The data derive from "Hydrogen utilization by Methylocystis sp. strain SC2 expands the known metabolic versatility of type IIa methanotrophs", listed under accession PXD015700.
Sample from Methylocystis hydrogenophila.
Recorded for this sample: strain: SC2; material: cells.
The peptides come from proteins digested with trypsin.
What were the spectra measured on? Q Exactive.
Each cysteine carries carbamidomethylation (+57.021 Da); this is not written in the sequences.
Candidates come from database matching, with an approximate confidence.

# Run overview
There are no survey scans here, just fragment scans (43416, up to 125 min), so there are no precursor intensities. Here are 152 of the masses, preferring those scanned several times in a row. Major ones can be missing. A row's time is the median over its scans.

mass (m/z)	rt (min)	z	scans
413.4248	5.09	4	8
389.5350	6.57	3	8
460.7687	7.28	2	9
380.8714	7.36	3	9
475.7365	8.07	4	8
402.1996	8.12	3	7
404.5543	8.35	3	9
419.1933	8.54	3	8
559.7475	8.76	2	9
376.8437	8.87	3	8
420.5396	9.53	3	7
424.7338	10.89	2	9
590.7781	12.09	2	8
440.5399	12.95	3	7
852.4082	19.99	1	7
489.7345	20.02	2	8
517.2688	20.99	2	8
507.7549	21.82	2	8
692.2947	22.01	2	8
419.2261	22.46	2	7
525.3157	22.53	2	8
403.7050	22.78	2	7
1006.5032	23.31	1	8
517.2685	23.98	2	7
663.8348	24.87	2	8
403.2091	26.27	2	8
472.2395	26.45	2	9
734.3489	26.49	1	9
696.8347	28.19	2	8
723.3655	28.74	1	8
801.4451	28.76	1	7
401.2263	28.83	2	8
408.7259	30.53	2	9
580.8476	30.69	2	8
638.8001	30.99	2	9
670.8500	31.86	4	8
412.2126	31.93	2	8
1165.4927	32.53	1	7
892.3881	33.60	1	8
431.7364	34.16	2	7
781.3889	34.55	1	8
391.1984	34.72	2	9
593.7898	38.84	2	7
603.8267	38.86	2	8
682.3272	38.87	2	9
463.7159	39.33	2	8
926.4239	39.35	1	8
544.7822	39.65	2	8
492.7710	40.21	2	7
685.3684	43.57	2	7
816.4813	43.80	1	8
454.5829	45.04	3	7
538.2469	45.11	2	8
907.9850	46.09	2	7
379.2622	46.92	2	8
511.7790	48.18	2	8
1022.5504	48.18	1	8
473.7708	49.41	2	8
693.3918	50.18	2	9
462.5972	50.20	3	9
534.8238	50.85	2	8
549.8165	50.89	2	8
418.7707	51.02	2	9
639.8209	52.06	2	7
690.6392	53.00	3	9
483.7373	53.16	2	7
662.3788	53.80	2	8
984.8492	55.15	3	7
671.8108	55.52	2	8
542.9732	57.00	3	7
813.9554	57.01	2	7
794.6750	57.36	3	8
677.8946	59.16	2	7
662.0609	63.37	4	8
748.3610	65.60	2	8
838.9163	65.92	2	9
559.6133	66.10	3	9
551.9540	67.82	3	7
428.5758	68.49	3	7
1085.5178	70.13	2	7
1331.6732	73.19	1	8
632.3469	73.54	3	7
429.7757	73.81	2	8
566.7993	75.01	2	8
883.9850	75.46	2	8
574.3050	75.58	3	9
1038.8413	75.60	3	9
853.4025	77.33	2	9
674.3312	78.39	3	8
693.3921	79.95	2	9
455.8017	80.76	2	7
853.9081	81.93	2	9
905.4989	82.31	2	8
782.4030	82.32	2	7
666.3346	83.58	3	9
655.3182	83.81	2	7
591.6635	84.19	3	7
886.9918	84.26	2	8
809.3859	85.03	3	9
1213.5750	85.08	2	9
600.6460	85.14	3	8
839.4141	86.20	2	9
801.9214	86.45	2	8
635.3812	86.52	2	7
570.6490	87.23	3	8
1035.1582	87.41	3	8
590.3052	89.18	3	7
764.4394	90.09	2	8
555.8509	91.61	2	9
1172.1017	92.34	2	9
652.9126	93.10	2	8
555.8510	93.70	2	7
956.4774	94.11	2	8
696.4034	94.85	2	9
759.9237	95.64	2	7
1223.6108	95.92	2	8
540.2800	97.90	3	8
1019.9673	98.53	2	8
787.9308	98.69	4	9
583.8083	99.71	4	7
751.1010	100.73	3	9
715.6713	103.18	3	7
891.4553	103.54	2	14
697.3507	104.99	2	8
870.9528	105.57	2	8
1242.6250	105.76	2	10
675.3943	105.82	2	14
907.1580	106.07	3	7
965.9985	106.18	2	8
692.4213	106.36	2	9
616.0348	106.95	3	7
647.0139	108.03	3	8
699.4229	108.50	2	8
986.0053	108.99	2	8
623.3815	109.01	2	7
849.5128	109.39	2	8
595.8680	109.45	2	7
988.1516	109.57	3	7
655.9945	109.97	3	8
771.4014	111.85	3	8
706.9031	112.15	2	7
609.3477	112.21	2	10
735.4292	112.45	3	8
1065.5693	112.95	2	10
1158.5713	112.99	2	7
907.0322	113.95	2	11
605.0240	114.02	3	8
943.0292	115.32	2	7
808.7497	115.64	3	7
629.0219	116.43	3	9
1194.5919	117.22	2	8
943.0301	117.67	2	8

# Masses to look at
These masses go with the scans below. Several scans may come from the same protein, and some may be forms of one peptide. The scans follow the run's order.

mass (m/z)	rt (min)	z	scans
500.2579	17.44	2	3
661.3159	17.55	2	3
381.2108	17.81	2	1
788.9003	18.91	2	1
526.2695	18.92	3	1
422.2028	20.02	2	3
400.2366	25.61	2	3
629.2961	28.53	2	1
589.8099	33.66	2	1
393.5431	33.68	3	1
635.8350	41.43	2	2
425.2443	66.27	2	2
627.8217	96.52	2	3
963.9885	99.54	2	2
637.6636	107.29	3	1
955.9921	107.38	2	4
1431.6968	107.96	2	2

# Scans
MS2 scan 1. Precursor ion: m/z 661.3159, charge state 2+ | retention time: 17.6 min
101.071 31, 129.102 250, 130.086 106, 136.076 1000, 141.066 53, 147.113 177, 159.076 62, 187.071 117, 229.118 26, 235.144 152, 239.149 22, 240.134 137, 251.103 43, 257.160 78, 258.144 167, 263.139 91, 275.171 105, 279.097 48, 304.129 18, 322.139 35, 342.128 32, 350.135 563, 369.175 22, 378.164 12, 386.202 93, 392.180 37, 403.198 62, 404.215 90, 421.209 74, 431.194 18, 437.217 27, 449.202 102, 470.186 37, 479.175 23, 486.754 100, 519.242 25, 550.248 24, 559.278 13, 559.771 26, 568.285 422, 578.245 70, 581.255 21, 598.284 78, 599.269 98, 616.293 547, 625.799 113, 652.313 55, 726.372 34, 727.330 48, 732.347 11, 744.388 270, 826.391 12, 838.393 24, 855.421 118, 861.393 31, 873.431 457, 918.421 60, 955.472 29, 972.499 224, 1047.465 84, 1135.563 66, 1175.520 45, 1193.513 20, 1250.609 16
Peaks accounted for: 147.113 (y1 +K), 275.171 (y2 +Q), 404.215 (y3 +E), 519.242 (y4 +D), 616.293 (y5 +P), 744.388 (y6 +K), 873.431 (y7 +E), 437.217 (y7(2+)), 972.499 (y8 +V), 486.754 (y8(2+)), 1135.563 (y9 +Y), 568.285 (y9(2+)), 625.799 (y10(2+) +D), 187.071 (b2 +AD), 350.135 (b3 +Y), 449.202 (b4 +V), 578.245 (b5 +E), 918.421 (b8 +KPD), 1047.465 (b9 +E), 1175.520 (b10 +Q), 129.102 (y1-H2O), 130.086 (y1-NH3), 257.160 (y2-H2O), 258.144 (y2-NH3), 386.202 (y3-H2O), 598.284 (y5-H2O), 599.269 (y5-NH3), 726.372 (y6-H2O), 855.421 (y7-H2O), 955.472 (y8-NH3), 559.278 (y9-H2O(2+)), 559.771 (y9-NH3(2+)), 431.194 (b4-H2O), 159.076 (a2), 322.139 (a3), 421.209 (a4), 550.248 (a5), 652.313 (prec-H2O(2+)), 229.118 (VE internal), 235.144 (YV-CO internal), 251.103 (DY-CO internal), 263.139 (YV internal), 279.097 (DY internal), 342.128 (PDE internal), 378.164 (DYV internal), 392.180 (YVE internal), 470.186 (PDEQ internal), 101.071 (Imm-Q), 136.076 (Imm-Y)
Candidate peptides:
#1 ADYVEKPDEQK, 0.99
Source protein: S41 family peptidase (F7D13_08570, A0ABX6EJF9, Methylocystis rosea)

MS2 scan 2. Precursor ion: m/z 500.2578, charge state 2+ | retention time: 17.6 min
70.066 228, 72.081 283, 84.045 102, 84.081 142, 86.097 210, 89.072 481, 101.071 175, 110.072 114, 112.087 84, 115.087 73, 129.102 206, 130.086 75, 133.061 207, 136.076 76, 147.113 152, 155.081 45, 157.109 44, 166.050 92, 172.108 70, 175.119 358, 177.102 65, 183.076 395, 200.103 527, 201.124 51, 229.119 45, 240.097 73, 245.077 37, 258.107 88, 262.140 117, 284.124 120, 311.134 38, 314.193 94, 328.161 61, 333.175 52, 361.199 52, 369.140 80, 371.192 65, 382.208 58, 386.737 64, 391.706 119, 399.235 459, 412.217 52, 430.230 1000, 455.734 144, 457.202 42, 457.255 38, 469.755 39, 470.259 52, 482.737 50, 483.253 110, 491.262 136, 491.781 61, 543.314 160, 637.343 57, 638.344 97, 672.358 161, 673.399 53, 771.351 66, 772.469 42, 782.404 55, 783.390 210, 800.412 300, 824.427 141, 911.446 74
Peaks accounted for: 147.113 (y1 +K), 262.140 (y2 +D), 333.175 (y3 +A), 430.230 (y4 +P), 543.314 (y5 +I), 672.358 (y6 +E), 800.412 (y7 +Q), 200.103 (b2 +AQ), 328.161 (b3 +Q), 457.202 (b4 +E), 129.102 (y1-H2O), 130.086 (y1-NH3), 412.217 (y4-H2O), 782.404 (y7-H2O), 783.390 (y7-NH3), 391.706 (y7-H2O(2+)), 911.446 (y8-NH3), 455.734 (y8-H2O(2+)), 183.076 (b2-NH3), 311.134 (b3-NH3), 172.108 (a2), 240.097 (QE-H2O internal), 258.107 (QE internal), 284.124 (PAD internal), 371.192 (QEI internal), 70.066 (Imm-P), 84.045 (Imm-E-H2O), 84.081 (Imm-K-NH3), 86.097 (Imm-L/I), 101.071 (Imm-Q)
Candidate peptides:
#1 AQQEIPADK, 0.99
Source protein: S41 family peptidase (F7D13_08570, A0ABX6EJF9, Methylocystis rosea)

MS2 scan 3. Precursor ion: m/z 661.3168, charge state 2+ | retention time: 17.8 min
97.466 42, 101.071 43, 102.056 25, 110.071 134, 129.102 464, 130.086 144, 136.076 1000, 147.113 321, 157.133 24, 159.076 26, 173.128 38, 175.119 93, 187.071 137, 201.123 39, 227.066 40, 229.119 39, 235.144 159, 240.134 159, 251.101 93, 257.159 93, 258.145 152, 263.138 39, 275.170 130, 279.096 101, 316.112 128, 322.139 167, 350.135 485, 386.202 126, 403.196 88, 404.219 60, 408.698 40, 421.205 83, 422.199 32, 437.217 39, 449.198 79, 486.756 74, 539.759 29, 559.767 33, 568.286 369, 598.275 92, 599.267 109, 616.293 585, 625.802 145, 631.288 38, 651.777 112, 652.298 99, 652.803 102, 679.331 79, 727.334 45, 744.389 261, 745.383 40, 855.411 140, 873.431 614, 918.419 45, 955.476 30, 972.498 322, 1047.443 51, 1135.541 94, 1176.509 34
The same precursor as scan 1 and at about the same time. Recurring here: that scan's y5, y6, y7, y7(2+), y8, y8(2+), y9(2+) and y10(2+).
Peaks accounted for: 147.113 (y1 +K), 275.170 (y2 +Q), 404.219 (y3 +E), 616.293 (y5 +PD), 744.389 (y6 +K), 873.431 (y7 +E), 437.217 (y7(2+)), 972.498 (y8 +V), 486.756 (y8(2+)), 568.286 (y9(2+) +Y), 625.802 (y10(2+) +D), 187.071 (b2 +AD), 350.135 (b3 +Y), 449.198 (b4 +V), 918.419 (b8), 129.102 (y1-H2O), 130.086 (y1-NH3), 257.159 (y2-H2O), 258.145 (y2-NH3), 386.202 (y3-H2O), 598.275 (y5-H2O), 599.267 (y5-NH3), 855.411 (y7-H2O), 955.476 (y8-NH3), 559.767 (y9-NH3(2+)), 159.076 (a2), 322.139 (a3), 421.205 (a4), 652.803 (prec-NH3(2+)), 201.123 (VE-CO internal), 229.119 (VE internal), 235.144 (YV-CO internal), 251.101 (DY-CO internal), 263.138 (YV internal), 279.096 (DY internal), 101.071 (Imm-Q), 102.056 (Imm-E), 136.076 (Imm-Y)
Candidate peptides:
#1 ADYVEKPDEQK, 0.99
Source protein: S41 family peptidase (F7D13_08570, A0ABX6EJF9, Methylocystis rosea)

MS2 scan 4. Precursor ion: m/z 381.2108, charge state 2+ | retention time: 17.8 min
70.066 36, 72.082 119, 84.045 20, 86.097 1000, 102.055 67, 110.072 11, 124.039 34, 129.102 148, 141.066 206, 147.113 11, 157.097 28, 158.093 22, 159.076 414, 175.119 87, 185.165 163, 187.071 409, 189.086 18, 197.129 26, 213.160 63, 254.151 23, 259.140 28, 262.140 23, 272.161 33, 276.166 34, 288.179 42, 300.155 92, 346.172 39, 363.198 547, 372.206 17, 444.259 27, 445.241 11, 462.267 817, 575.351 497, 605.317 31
Peaks accounted for: 175.119 (y1 +R), 276.166 (y2 +T), 363.198 (y3 +S), 462.267 (y4 +V), 575.351 (y5 +I), 288.179 (y5(2+)), 187.071 (b2 +GE), 300.155 (b3 +I), 158.093 (y1-NH3), 259.140 (y2-NH3), 346.172 (y3-NH3), 444.259 (y4-H2O), 445.241 (y4-NH3), 159.076 (a2), 272.161 (a3), 372.206 (prec-H2O(2+)), 185.165 (IV-CO internal), 189.086 (ST internal), 213.160 (IV internal), 72.082 (Imm-V), 84.045 (Imm-E-H2O), 86.097 (Imm-L/I), 102.055 (Imm-E)
Candidate peptides:
#1 GEIVSTR, 0.99
Source protein: S41 family peptidase (F7D13_08570, A0ABX6EJF9, Methylocystis rosea)

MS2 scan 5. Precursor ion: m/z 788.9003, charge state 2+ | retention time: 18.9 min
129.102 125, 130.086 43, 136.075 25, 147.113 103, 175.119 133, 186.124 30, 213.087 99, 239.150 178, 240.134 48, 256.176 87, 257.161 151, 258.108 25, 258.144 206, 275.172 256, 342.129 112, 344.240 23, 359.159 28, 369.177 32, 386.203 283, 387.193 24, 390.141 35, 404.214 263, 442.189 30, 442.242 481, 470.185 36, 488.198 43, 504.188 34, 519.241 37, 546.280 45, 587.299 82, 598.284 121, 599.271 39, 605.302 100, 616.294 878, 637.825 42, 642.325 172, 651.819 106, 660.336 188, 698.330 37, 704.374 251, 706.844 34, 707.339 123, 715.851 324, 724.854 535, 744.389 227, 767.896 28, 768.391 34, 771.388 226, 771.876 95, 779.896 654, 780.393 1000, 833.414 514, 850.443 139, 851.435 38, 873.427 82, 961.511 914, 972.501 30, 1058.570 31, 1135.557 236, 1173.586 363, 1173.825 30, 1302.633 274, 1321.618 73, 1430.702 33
Relative to scan 3, this peptide measures about 255.17 Da heavier. The peaks in common include that scan's y1, y2, y3, y5, y6, y7 and y8. Moved by the same mass: that scan's b2 to 442.242 (b4 here), b3 to 605.302 (b5 here), b4 to 704.374 (b6 here), b8 to 1173.586 (b10 here).
Peaks accounted for: 147.113 (y1 +K), 275.172 (y2 +Q), 404.214 (y3 +E), 519.241 (y4 +D), 616.294 (y5 +P), 744.389 (y6 +K), 873.427 (y7 +E), 972.501 (y8 +V), 1135.557 (y9 +Y), 1321.618 (y11 +AD), 256.176 (b2 +VR), 442.242 (b4 +AD), 605.302 (b5 +Y), 704.374 (b6 +V), 833.414 (b7 +E), 961.511 (b8 +K), 1058.570 (b9 +P), 1173.586 (b10 +D), 587.299 (b10(2+)), 1302.633 (b11 +E), 651.819 (b11(2+)), 1430.702 (b12 +Q), 715.851 (b12(2+)), 129.102 (y1-H2O), 130.086 (y1-NH3), 257.161 (y2-H2O), 258.144 (y2-NH3), 386.203 (y3-H2O), 598.284 (y5-H2O), 599.271 (y5-NH3), 239.150 (b2-NH3), 706.844 (b12-H2O(2+)), 707.339 (b12-NH3(2+)), 779.896 (prec-H2O(2+)), 780.393 (prec-NH3(2+)), 213.087 (PD internal), 258.108 (EQ internal), 342.129 (PDE internal), 470.185 (PDEQ internal), 136.075 (Imm-Y)
Candidate peptides:
#1 VRADYVEKPDEQK, 0.99
Source protein: S41 family peptidase (F7D13_08570, A0ABX6EJF9, Methylocystis rosea)

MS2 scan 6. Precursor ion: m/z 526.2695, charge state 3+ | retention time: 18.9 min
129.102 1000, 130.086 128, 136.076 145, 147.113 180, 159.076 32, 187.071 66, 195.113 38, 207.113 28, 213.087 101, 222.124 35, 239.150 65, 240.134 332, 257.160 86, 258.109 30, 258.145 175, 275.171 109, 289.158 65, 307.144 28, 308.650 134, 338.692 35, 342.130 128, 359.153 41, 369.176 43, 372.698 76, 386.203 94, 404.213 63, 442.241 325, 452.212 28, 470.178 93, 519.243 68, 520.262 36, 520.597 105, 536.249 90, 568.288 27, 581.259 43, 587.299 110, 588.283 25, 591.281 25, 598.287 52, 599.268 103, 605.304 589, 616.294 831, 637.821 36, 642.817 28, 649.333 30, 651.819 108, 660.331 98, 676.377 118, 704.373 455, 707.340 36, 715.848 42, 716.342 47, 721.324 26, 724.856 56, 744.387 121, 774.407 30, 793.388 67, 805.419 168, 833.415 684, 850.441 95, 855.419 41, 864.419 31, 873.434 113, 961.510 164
Same neutral mass as scan 5, at another charge and at about the same time. Recurring here: scan 5's b12(2+), y1, y2, y3, y4, y5, y6 and y7.
Peaks accounted for: 147.113 (y1 +K), 275.171 (y2 +Q), 404.213 (y3 +E), 519.243 (y4 +D), 616.294 (y5 +P), 308.650 (y5(2+)), 744.387 (y6 +K), 372.698 (y6(2+)), 873.434 (y7 +E), 568.288 (y9(2+) +YV), 442.241 (b4), 605.304 (b5 +Y), 704.373 (b6 +V), 833.415 (b7 +E), 961.510 (b8 +K), 587.299 (b10(2+) +PD), 651.819 (b11(2+) +E), 715.848 (b12(2+) +Q), 129.102 (y1-H2O), 130.086 (y1-NH3), 257.160 (y2-H2O), 258.145 (y2-NH3), 386.203 (y3-H2O), 598.287 (y5-H2O), 599.268 (y5-NH3), 855.419 (y7-H2O), 239.150 (b2-NH3), 588.283 (b5-NH3), 642.817 (b11-H2O(2+)), 707.340 (b12-NH3(2+)), 676.377 (a6), 805.419 (a7), 520.262 (prec-H2O(3+)), 520.597 (prec-NH3(3+)), 159.076 (AD-CO internal), 187.071 (AD internal), 213.087 (PD internal), 258.109 (EQ internal), 342.130 (PDE internal), 136.076 (Imm-Y)
Candidate peptides:
#1 VRADYVEKPDEQK, 0.99
Source protein: S41 family peptidase (F7D13_08570, A0ABX6EJF9, Methylocystis rosea)

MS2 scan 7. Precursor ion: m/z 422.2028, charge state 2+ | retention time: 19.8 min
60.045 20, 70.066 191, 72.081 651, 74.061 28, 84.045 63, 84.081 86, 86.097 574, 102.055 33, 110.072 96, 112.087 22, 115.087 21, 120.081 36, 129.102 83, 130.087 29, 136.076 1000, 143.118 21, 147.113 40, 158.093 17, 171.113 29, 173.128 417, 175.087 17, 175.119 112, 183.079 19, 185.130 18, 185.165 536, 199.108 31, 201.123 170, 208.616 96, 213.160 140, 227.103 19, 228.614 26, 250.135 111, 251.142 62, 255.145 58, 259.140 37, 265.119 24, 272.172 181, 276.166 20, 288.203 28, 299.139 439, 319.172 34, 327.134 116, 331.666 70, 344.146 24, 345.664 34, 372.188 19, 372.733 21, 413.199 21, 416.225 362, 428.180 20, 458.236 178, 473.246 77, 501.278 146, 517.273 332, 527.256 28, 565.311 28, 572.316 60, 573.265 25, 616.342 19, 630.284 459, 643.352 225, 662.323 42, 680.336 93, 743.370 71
Peaks accounted for: 175.119 (y1 +R), 319.172 (y3 +SG), 416.225 (y4 +P), 208.616 (y4(2+)), 517.273 (y5 +T), 259.140 (y5(2+)), 680.336 (y6 +Y), 327.134 (b2 +YY), 428.180 (b3 +T), 158.093 (y1-NH3), 250.135 (y5-H2O(2+)), 662.323 (y6-H2O), 331.666 (y6-H2O(2+)), 299.139 (a2), 413.199 (prec-H2O(2+)), 60.045 (Imm-S), 70.066 (Imm-P), 74.061 (Imm-T), 112.087 (Imm-R-NH3), 136.076 (Imm-Y)
Candidate peptides:
#1 YYTPSGR, 0.99
Source protein: S41 family peptidase (F7D13_08570, A0ABX6EJF9, Methylocystis rosea)
Another precursor seems to contribute: VLGDGEPR (2+), giving 213.160 (b2), 272.172 (y2), 458.236 (y4), 573.265 (y5), 630.284 (y6), 743.370 (y7)

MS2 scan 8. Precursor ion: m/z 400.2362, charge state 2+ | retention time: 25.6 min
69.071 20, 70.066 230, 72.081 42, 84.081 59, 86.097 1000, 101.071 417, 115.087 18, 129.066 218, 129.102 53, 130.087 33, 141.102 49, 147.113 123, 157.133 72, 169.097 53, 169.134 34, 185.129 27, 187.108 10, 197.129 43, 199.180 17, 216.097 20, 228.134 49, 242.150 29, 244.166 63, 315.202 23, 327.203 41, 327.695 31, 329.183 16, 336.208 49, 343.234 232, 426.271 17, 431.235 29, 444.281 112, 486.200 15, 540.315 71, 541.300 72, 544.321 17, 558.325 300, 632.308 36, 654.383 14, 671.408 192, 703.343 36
Peaks accounted for: 147.113 (y1 +K), 343.234 (y3 +PV), 444.281 (y4 +T), 558.325 (y5 +N), 671.408 (y6 +I), 336.208 (y6(2+)), 129.066 (b2 +GA), 242.150 (b3 +I), 129.102 (y1-H2O), 130.087 (y1-NH3), 426.271 (y4-H2O), 540.315 (y5-H2O), 541.300 (y5-NH3), 654.383 (y6-NH3), 327.203 (y6-H2O(2+)), 327.695 (y6-NH3(2+)), 101.071 (a2), 157.133 (AI-CO internal), 169.134 (PV-CO internal), 185.129 (AI internal), 197.129 (PV internal), 216.097 (NT internal), 228.134 (IN internal), 329.183 (INT internal), 70.066 (Imm-P), 72.081 (Imm-V), 84.081 (Imm-K-NH3), 86.097 (Imm-L/I)
Candidate peptides:
#1 GAINTPVK, 0.99
Source protein: S41 family peptidase (F7D13_08570, A0ABX6EJF9, Methylocystis rosea)

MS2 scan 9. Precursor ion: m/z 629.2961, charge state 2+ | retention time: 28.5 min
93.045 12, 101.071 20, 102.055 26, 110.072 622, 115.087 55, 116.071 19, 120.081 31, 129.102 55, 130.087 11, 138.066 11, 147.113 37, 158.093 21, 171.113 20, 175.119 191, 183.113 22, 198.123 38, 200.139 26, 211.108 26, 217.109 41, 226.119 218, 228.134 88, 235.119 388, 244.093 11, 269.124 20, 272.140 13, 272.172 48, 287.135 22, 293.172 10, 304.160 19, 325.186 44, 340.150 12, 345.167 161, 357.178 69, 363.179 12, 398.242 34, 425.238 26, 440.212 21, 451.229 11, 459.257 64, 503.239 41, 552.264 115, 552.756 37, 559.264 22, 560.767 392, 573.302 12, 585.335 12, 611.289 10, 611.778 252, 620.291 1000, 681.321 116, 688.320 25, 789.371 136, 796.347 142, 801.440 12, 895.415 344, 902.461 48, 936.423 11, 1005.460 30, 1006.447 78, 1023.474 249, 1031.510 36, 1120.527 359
Peaks accounted for: 175.119 (y1 +R), 304.160 (y2 +E), 451.229 (y3 +F), 681.321 (y5 +ET), 796.347 (y6 +D), 895.415 (y7 +V), 1023.474 (y8 +Q), 1120.527 (y9 +P), 560.767 (y9(2+)), 235.119 (b2 +HP), 363.179 (b3 +Q), 158.093 (y1-NH3), 287.135 (y2-NH3), 1005.460 (y8-H2O), 1006.447 (y8-NH3), 503.239 (y8-H2O(2+)), 217.109 (b2-H2O), 345.167 (b3-H2O), 559.264 (b5-H2O), 936.423 (b8-H2O), 620.291 (prec-H2O(2+)), 198.123 (PQ-CO internal), 226.119 (PQ internal), 325.186 (PQV internal), 440.212 (PQVD internal), 101.071 (Imm-Q), 102.055 (Imm-E), 110.072 (Imm-H), 120.081 (Imm-F)
Candidate peptides:
#1 HPQVDETFER, 0.99
Source protein: Heat shock protein HspQ (hspQ, A0A3G8MAT8, Methylocystis rosea)
Another precursor seems to contribute: LNEITDNPGASK (2+), giving 147.113 (y1), 228.134 (b2), 357.178 (b3), 459.257 (y5), 573.302 (y6), 789.371 (y8), 902.461 (y9)

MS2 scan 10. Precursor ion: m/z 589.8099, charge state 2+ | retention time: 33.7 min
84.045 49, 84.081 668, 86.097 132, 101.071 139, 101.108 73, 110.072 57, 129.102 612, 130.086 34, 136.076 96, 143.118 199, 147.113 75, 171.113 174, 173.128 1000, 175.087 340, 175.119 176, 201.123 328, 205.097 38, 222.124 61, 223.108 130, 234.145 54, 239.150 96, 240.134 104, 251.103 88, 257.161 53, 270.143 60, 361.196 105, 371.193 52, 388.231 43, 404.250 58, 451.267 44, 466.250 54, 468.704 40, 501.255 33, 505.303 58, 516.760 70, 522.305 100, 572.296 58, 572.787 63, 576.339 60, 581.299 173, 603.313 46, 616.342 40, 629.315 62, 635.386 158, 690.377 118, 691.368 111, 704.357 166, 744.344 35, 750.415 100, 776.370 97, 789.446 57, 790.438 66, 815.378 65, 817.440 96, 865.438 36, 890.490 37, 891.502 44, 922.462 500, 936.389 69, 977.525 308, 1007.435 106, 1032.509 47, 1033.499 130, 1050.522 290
Peaks accounted for: none
Candidate peptides: unassigned

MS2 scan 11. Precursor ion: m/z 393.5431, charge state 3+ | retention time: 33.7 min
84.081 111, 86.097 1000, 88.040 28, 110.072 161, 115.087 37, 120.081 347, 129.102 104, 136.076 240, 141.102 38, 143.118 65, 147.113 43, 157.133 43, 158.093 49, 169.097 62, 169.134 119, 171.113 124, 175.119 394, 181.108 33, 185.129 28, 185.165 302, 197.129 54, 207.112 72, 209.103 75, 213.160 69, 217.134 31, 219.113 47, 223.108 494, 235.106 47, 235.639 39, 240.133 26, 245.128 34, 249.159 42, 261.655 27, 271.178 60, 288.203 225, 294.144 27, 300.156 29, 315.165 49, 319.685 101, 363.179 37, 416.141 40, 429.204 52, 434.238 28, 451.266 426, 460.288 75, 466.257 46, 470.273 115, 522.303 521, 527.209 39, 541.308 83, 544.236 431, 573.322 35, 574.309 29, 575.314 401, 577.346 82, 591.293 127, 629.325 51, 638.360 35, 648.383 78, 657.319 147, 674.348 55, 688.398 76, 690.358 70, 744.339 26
Peaks accounted for: none
Candidate peptides: unknown

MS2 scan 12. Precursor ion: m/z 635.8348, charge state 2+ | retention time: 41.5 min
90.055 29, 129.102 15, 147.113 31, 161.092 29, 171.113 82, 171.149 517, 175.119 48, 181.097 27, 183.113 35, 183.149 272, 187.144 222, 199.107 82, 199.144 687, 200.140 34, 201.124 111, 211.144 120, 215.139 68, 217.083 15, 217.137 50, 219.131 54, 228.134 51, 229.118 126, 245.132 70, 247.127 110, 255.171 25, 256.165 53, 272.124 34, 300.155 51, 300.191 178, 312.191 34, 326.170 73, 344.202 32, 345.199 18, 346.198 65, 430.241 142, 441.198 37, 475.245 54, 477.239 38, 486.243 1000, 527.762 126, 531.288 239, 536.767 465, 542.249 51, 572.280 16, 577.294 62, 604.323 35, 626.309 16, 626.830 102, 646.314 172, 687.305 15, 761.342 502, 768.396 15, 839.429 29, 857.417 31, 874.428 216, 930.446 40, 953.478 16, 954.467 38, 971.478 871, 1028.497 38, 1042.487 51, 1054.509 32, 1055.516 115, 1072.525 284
Peaks accounted for: 175.119 (y1 +R), 430.241 (y4 +PAS), 531.288 (y5 +T), 646.314 (y6 +D), 761.342 (y7 +D), 874.428 (y8 +I), 971.478 (y9 +P), 486.243 (y9(2+)), 1072.525 (y10 +T), 536.767 (y10(2+)), 199.144 (b2 +VV), 300.191 (b3 +T), 477.239 (y9-H2O(2+)), 1054.509 (y10-H2O), 527.762 (y10-H2O(2+)), 577.294 (y11-H2O(2+)), 171.149 (a2), 626.830 (prec-H2O(2+)), 171.113 (TP-CO internal), 181.097 (TP-H2O internal), 183.113 (VT-H2O internal), 183.149 (PI-CO internal), 199.107 (TP internal), 201.124 (VT internal), 211.144 (PI internal), 217.083 (DT internal), 229.118 (ID internal), 312.191 (TPI internal), 326.170 (PID internal), 441.198 (PIDD internal), 542.249 (PIDDT internal)
Candidate peptides:
#1 VVTPIDDTPASR, 0.99
Source protein: S41 family peptidase (F7D13_08570, A0ABX6EJF9, Methylocystis rosea)

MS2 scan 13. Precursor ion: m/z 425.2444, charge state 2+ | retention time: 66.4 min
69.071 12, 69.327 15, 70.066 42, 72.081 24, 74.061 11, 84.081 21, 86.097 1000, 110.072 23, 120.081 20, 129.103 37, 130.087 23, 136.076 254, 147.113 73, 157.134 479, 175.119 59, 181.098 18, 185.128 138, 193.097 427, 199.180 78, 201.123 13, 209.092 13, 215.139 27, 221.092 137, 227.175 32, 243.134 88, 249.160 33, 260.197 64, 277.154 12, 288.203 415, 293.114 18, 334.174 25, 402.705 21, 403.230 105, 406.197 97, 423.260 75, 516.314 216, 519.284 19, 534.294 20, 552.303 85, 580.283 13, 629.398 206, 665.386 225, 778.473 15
Peaks accounted for: 175.119 (y1 +R), 288.203 (y2 +L), 403.230 (y3 +D), 516.314 (y4 +I), 629.398 (y5 +I), 221.092 (b2 +GY), 334.174 (b3 +I), 193.097 (a2), 199.180 (II-CO internal), 227.175 (II internal), 249.160 (YI-CO internal), 277.154 (YI internal), 86.097 (Imm-L/I), 136.076 (Imm-Y)
Candidate peptides:
#1 GYIIDLR, 0.50
#2 GYILDLR, 0.50
These differ only by I and L, which have the same mass.
Source protein: S41 family peptidase (F7D13_08570, A0ABX6EJF9, Methylocystis rosea)
Another precursor seems to contribute: ALLEYLK (2+), giving 147.113 (y1), 185.128 (b2), 260.197 (y2), 423.260 (y3), 552.303 (y4), 665.386 (y5), 778.473 (y6)

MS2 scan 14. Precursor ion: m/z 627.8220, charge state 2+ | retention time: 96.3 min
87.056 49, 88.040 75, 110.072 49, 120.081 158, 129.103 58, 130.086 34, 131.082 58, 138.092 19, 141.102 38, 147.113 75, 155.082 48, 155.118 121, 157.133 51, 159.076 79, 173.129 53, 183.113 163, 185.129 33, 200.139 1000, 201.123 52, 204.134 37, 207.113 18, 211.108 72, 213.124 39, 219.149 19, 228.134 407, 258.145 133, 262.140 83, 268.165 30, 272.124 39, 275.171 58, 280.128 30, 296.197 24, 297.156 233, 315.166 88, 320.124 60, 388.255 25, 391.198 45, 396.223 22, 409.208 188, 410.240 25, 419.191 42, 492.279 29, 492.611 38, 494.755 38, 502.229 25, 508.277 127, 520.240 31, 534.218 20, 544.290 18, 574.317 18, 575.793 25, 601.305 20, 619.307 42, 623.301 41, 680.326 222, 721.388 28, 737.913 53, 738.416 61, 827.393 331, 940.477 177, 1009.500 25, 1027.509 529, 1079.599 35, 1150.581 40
Peaks accounted for: 147.113 (y1 +K), 262.140 (y2 +D), 409.208 (y3 +F), 508.277 (y4 +V), 623.301 (y5 +D), 680.326 (y6 +G), 827.393 (y7 +F), 940.477 (y8 +L), 1027.509 (y9 +S), 228.134 (b2 +NL), 315.166 (b3 +S), 129.103 (y1-H2O), 130.086 (y1-NH3), 391.198 (y3-H2O), 1009.500 (y9-H2O), 211.108 (b2-NH3), 297.156 (b3-H2O), 410.240 (b4-H2O), 87.056 (a1), 200.139 (a2), 619.307 (prec-NH3(2+)), 173.129 (LS-CO internal), 183.113 (LS-H2O internal), 201.123 (LS internal), 272.124 (GDV internal), 320.124 (FGD internal), 419.191 (FGDV internal), 88.040 (Imm-D), 120.081 (Imm-F)
Candidate peptides:
#1 NLSLFGDVFDK, 0.99
Source protein: S41 family peptidase (F7D13_08570, A0ABX6EJF9, Methylocystis rosea)

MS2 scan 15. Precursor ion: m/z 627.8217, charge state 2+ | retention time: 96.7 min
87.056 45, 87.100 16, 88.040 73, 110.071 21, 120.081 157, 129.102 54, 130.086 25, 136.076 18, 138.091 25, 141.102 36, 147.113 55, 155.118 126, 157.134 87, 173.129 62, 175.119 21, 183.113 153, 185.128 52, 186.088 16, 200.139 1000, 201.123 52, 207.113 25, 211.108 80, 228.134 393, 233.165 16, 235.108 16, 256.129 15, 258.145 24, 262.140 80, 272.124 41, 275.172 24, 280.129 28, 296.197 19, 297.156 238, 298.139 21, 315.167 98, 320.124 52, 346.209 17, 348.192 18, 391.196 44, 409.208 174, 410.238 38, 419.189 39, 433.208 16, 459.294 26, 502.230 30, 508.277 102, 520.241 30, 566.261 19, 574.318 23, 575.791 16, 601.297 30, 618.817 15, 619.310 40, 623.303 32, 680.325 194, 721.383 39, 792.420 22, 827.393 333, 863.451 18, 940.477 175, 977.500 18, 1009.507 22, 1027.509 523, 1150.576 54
The same precursor as scan 14 and at about the same time. Recurring here: scan 14's y2, y3, y4, y5, y6, y7, y8 and y9.
Peaks accounted for: 147.113 (y1 +K), 262.140 (y2 +D), 409.208 (y3 +F), 508.277 (y4 +V), 623.303 (y5 +D), 680.325 (y6 +G), 827.393 (y7 +F), 940.477 (y8 +L), 1027.509 (y9 +S), 228.134 (b2 +NL), 315.167 (b3 +S), 129.102 (y1-H2O), 130.086 (y1-NH3), 391.196 (y3-H2O), 1009.507 (y9-H2O), 211.108 (b2-NH3), 297.156 (b3-H2O), 298.139 (b3-NH3), 410.238 (b4-H2O), 87.056 (a1), 200.139 (a2), 618.817 (prec-H2O(2+)), 619.310 (prec-NH3(2+)), 173.129 (LS-CO internal), 183.113 (LS-H2O internal), 201.123 (LS internal), 272.124 (GDV internal), 320.124 (FGD internal), 348.192 (SLF internal), 433.208 (LFGD internal), 88.040 (Imm-D), 120.081 (Imm-F)
Candidate peptides:
#1 NLSLFGDVFDK, 0.99
Source protein: S41 family peptidase (F7D13_08570, A0ABX6EJF9, Methylocystis rosea)

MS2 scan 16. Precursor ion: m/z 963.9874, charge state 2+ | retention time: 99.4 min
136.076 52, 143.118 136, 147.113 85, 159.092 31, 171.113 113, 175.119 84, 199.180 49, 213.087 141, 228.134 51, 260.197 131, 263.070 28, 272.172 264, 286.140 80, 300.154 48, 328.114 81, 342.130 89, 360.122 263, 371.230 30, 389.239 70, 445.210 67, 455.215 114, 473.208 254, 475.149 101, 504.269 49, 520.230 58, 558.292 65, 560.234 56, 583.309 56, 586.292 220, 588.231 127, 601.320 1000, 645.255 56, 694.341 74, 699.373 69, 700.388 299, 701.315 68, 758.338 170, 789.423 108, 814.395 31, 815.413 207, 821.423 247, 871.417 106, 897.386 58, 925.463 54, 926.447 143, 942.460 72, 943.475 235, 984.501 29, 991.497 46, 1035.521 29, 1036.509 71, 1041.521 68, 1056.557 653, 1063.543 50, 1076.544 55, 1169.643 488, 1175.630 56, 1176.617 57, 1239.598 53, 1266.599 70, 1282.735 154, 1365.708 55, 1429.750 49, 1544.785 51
Peaks accounted for: 147.113 (y1 +K), 260.197 (y2 +L), 389.239 (y3 +E), 504.269 (y4 +D), 601.320 (y5 +P), 700.388 (y6 +V), 815.413 (y7 +D), 943.475 (y8 +Q), 1056.557 (y9 +L), 1169.643 (y10 +I), 1282.735 (y11 +I), 1429.750 (y12 +M[+15.9949]), 1544.785 (y13 +D), 821.423 (y14(2+) +P), 171.113 (b2 +GI), 286.140 (b3 +D), 645.255 (b6 +PDM[+15.9949]), 758.338 (b7 +I), 871.417 (b8 +I), 984.501 (b9 +L), 371.230 (y3-H2O), 583.309 (y5-H2O), 925.463 (y8-H2O), 926.447 (y8-NH3), 789.423 (y14-CH4SO(2+)), 694.341 (b7-CH4SO), 143.118 (a2), 213.087 (DP internal), 263.070 (DM[+15.9949] internal), 328.114 (DPD internal), 342.130 (PDE internal), 360.122 (PDM[+15.9949] internal), 455.215 (PDEL internal), 473.208 (PDM[+15.9949]I internal), 475.149 (DPDM[+15.9949] internal), 586.292 (PDM[+15.9949]II internal), 699.373 (PDM[+15.9949]IIL internal)
Candidate peptides:
#1 GIDPDM[+15.9949]IILQDVPDELK, 0.99
Source protein: S41 family peptidase (F7D13_08570, A0ABX6EJF9, Methylocystis rosea)

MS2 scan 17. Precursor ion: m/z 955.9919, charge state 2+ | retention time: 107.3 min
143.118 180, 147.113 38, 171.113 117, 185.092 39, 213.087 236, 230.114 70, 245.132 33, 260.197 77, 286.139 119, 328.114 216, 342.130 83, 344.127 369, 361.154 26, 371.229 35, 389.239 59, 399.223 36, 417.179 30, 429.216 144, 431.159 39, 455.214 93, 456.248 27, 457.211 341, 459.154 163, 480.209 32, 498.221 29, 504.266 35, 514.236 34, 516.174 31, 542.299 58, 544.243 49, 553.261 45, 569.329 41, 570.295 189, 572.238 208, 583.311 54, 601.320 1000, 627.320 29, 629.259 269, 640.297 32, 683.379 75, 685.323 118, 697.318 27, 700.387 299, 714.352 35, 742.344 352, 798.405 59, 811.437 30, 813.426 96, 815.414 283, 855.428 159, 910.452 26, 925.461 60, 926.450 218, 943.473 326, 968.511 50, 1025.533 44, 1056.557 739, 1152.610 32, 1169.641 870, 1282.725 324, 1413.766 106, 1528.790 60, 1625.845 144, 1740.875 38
Against scan 16, the neutral mass is about 15.99 Da lighter. Recurring here: scan 16's y4, y5, y6, y7, y8, y9, y10 and y11. Moved by the same mass: that scan's b6 to 629.259, b7 to 742.344, b8 to 855.428, b9 to 968.511, y12 to 1413.766.
Peaks accounted for: 147.113 (y1 +K), 260.197 (y2 +L), 389.239 (y3 +E), 504.266 (y4 +D), 601.320 (y5 +P), 700.387 (y6 +V), 815.414 (y7 +D), 943.473 (y8 +Q), 1056.557 (y9 +L), 1169.641 (y10 +I), 1282.725 (y11 +I), 1413.766 (y12 +M), 1528.790 (y13 +D), 1625.845 (y14 +P), 813.426 (y14(2+)), 1740.875 (y15 +D), 171.113 (b2 +GI), 286.139 (b3 +D), 498.221 (b5 +PD), 629.259 (b6 +M), 742.344 (b7 +I), 855.428 (b8 +I), 968.511 (b9 +L), 371.229 (y3-H2O), 583.311 (y5-H2O), 925.461 (y8-H2O), 926.450 (y8-NH3), 1152.610 (y10-NH3), 480.209 (b5-H2O), 143.118 (a2), 714.352 (a7), 185.092 (DP-CO internal), 213.087 (DP internal), 245.132 (MI internal), 328.114 (DPD internal), 342.130 (PDE internal), 344.127 (PDM internal), 455.214 (PDEL internal), 456.248 (LQDV internal), 457.211 (PDMI internal), 459.154 (DPDM internal), 570.295 (PDMII internal), 683.379 (PDMIIL internal)
Candidate peptides:
#1 GIDPDMIILQDVPDELK, 0.99
Source protein: S41 family peptidase (F7D13_08570, A0ABX6EJF9, Methylocystis rosea)

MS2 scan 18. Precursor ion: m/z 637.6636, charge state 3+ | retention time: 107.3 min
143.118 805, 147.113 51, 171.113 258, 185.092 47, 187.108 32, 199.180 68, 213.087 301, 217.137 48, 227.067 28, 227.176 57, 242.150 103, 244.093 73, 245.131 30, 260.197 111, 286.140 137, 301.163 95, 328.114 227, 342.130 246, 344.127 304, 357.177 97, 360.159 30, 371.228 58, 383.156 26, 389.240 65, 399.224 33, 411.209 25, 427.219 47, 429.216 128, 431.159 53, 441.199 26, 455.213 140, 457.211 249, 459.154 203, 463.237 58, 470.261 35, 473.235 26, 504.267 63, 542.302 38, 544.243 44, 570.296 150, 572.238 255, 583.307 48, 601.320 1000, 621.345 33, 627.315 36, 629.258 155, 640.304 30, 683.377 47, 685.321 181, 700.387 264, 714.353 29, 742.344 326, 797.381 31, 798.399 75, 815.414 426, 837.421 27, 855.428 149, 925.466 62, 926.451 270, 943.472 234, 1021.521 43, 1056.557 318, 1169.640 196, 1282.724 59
The same neutral mass as scan 17, at another charge and at about the same time. Recurring here: that scan's y4, y5, y6, y7, y8, y9, y10 and y11.
Peaks accounted for: 147.113 (y1 +K), 260.197 (y2 +L), 389.240 (y3 +E), 504.267 (y4 +D), 601.320 (y5 +P), 301.163 (y5(2+)), 700.387 (y6 +V), 815.414 (y7 +D), 943.472 (y8 +Q), 1056.557 (y9 +L), 1169.640 (y10 +I), 1282.724 (y11 +I), 171.113 (b2 +GI), 286.140 (b3 +D), 629.258 (b6 +PDM), 742.344 (b7 +I), 855.428 (b8 +I), 371.228 (y3-H2O), 583.307 (y5-H2O), 925.466 (y8-H2O), 926.451 (y8-NH3), 463.237 (y8-H2O(2+)), 837.421 (b8-H2O), 143.118 (a2), 714.353 (a7), 185.092 (DP-CO internal), 199.180 (II-CO internal), 213.087 (DP internal), 217.137 (MI-CO internal), 227.176 (II internal), 242.150 (LQ internal), 244.093 (QD internal), 245.131 (MI internal), 328.114 (DPD internal), 342.130 (PDE internal), 344.127 (PDM internal), 357.177 (LQD internal), 360.159 (DMI internal), 441.199 (IDPD internal), 455.213 (PDEL internal), 457.211 (PDMI internal), 459.154 (DPDM internal), 470.261 (ILQD internal), 570.296 (PDMII internal), 683.377 (PDMIIL internal)
Candidate peptides:
#1 GIDPDMIILQDVPDELK, 0.99
Source protein: S41 family peptidase (F7D13_08570, A0ABX6EJF9, Methylocystis rosea)

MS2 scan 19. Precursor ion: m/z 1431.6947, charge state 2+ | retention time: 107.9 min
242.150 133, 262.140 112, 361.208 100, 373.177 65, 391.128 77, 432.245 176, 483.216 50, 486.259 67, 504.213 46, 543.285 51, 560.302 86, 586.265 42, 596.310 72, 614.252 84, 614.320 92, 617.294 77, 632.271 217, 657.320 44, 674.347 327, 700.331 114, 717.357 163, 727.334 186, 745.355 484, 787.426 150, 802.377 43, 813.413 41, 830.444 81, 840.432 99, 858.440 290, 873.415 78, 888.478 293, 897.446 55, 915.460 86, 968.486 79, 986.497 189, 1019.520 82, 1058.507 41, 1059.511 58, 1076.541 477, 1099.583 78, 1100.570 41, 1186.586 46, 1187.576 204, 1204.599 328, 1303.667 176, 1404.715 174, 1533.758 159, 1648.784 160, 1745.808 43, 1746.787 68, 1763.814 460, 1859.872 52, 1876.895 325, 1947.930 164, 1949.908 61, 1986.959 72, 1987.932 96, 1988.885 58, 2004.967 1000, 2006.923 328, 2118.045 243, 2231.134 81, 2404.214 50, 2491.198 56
Peaks accounted for: 262.140 (y2 +DK), 361.208 (y3 +V), 432.245 (y4 +A), 560.302 (y5 +Q), 674.347 (y6 +N), 787.426 (y7 +L), 888.478 (y8 +T), 1019.520 (y9 +M), 1076.541 (y10 +G), 1204.599 (y11 +Q), 1303.667 (y12 +V), 1404.715 (y13 +T), 1533.758 (y14 +E), 1648.784 (y15 +D), 1763.814 (y16 +D), 1876.895 (y17 +I), 1947.930 (y18 +A), 2004.967 (y19 +G), 2118.045 (y20 +I), 2231.134 (y21 +L), 242.150 (b3 +AGI), 632.271 (b7), 745.355 (b8 +L), 858.440 (b9 +I), 915.460 (b10 +G), 986.497 (b11 +A), 1099.583 (b12 +I), 657.320 (y6-NH3), 1186.586 (y11-H2O), 1187.576 (y11-NH3), 1745.808 (y16-H2O), 1746.787 (y16-NH3), 1859.872 (y17-NH3), 1986.959 (y19-H2O), 1987.932 (y19-NH3), 840.432 (b9-H2O), 897.446 (b10-H2O), 968.486 (b11-H2O), 717.357 (a8), 830.444 (a9), 391.128 (MSGD internal)
Candidate peptides:
#1 AGIMSGDLIGAIDDETVQGMTLNQAVDK, 0.99
Source protein: S41 family peptidase (F7D13_08570, A0ABX6EJF9, Methylocystis rosea)

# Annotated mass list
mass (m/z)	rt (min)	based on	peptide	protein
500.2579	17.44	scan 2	AQQEIPADK	S41 family peptidase (A0ABX6EJF9)
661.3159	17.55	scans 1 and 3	ADYVEKPDEQK	S41 family peptidase (A0ABX6EJF9)
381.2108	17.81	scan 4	GEIVSTR	S41 family peptidase (A0ABX6EJF9)
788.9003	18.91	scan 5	VRADYVEKPDEQK	S41 family peptidase (A0ABX6EJF9)
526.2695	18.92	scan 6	VRADYVEKPDEQK	S41 family peptidase (A0ABX6EJF9)
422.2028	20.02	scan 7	YYTPSGR	S41 family peptidase (A0ABX6EJF9)
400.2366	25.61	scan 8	GAINTPVK	S41 family peptidase (A0ABX6EJF9)
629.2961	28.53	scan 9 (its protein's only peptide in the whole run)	HPQVDETFER	hspQ (rests on one peptide)
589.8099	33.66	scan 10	unlabelled	-
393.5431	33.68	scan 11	unlabelled	-
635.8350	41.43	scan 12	VVTPIDDTPASR	S41 family peptidase (A0ABX6EJF9)
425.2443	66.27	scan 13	GYIIDLR (I or L uncertain)	S41 family peptidase (A0ABX6EJF9)
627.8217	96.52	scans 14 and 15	NLSLFGDVFDK	S41 family peptidase (A0ABX6EJF9)
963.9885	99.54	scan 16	GIDPDM[+15.9949]IILQDVPDELK	S41 family peptidase (A0ABX6EJF9)
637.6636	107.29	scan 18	GIDPDMIILQDVPDELK	S41 family peptidase (A0ABX6EJF9)
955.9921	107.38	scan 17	GIDPDMIILQDVPDELK	S41 family peptidase (A0ABX6EJF9)
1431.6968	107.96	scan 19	AGIMSGDLIGAIDDETVQGMTLNQAVDK	S41 family peptidase (A0ABX6EJF9)

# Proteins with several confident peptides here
- Scans 1, 2, 3, 4, 5, 6, 7, 8, 12, 13, 14, 15, 16, 17, 18 and 19: 11 peptides of S41 family peptidase (F7D13_08570, A0ABX6EJF9, Methylocystis rosea). These scans cover residues 43-66, 118-157, 160-167, 225-233, 236-242, 263-269, 351-357 and 363-379 of its 454 residues.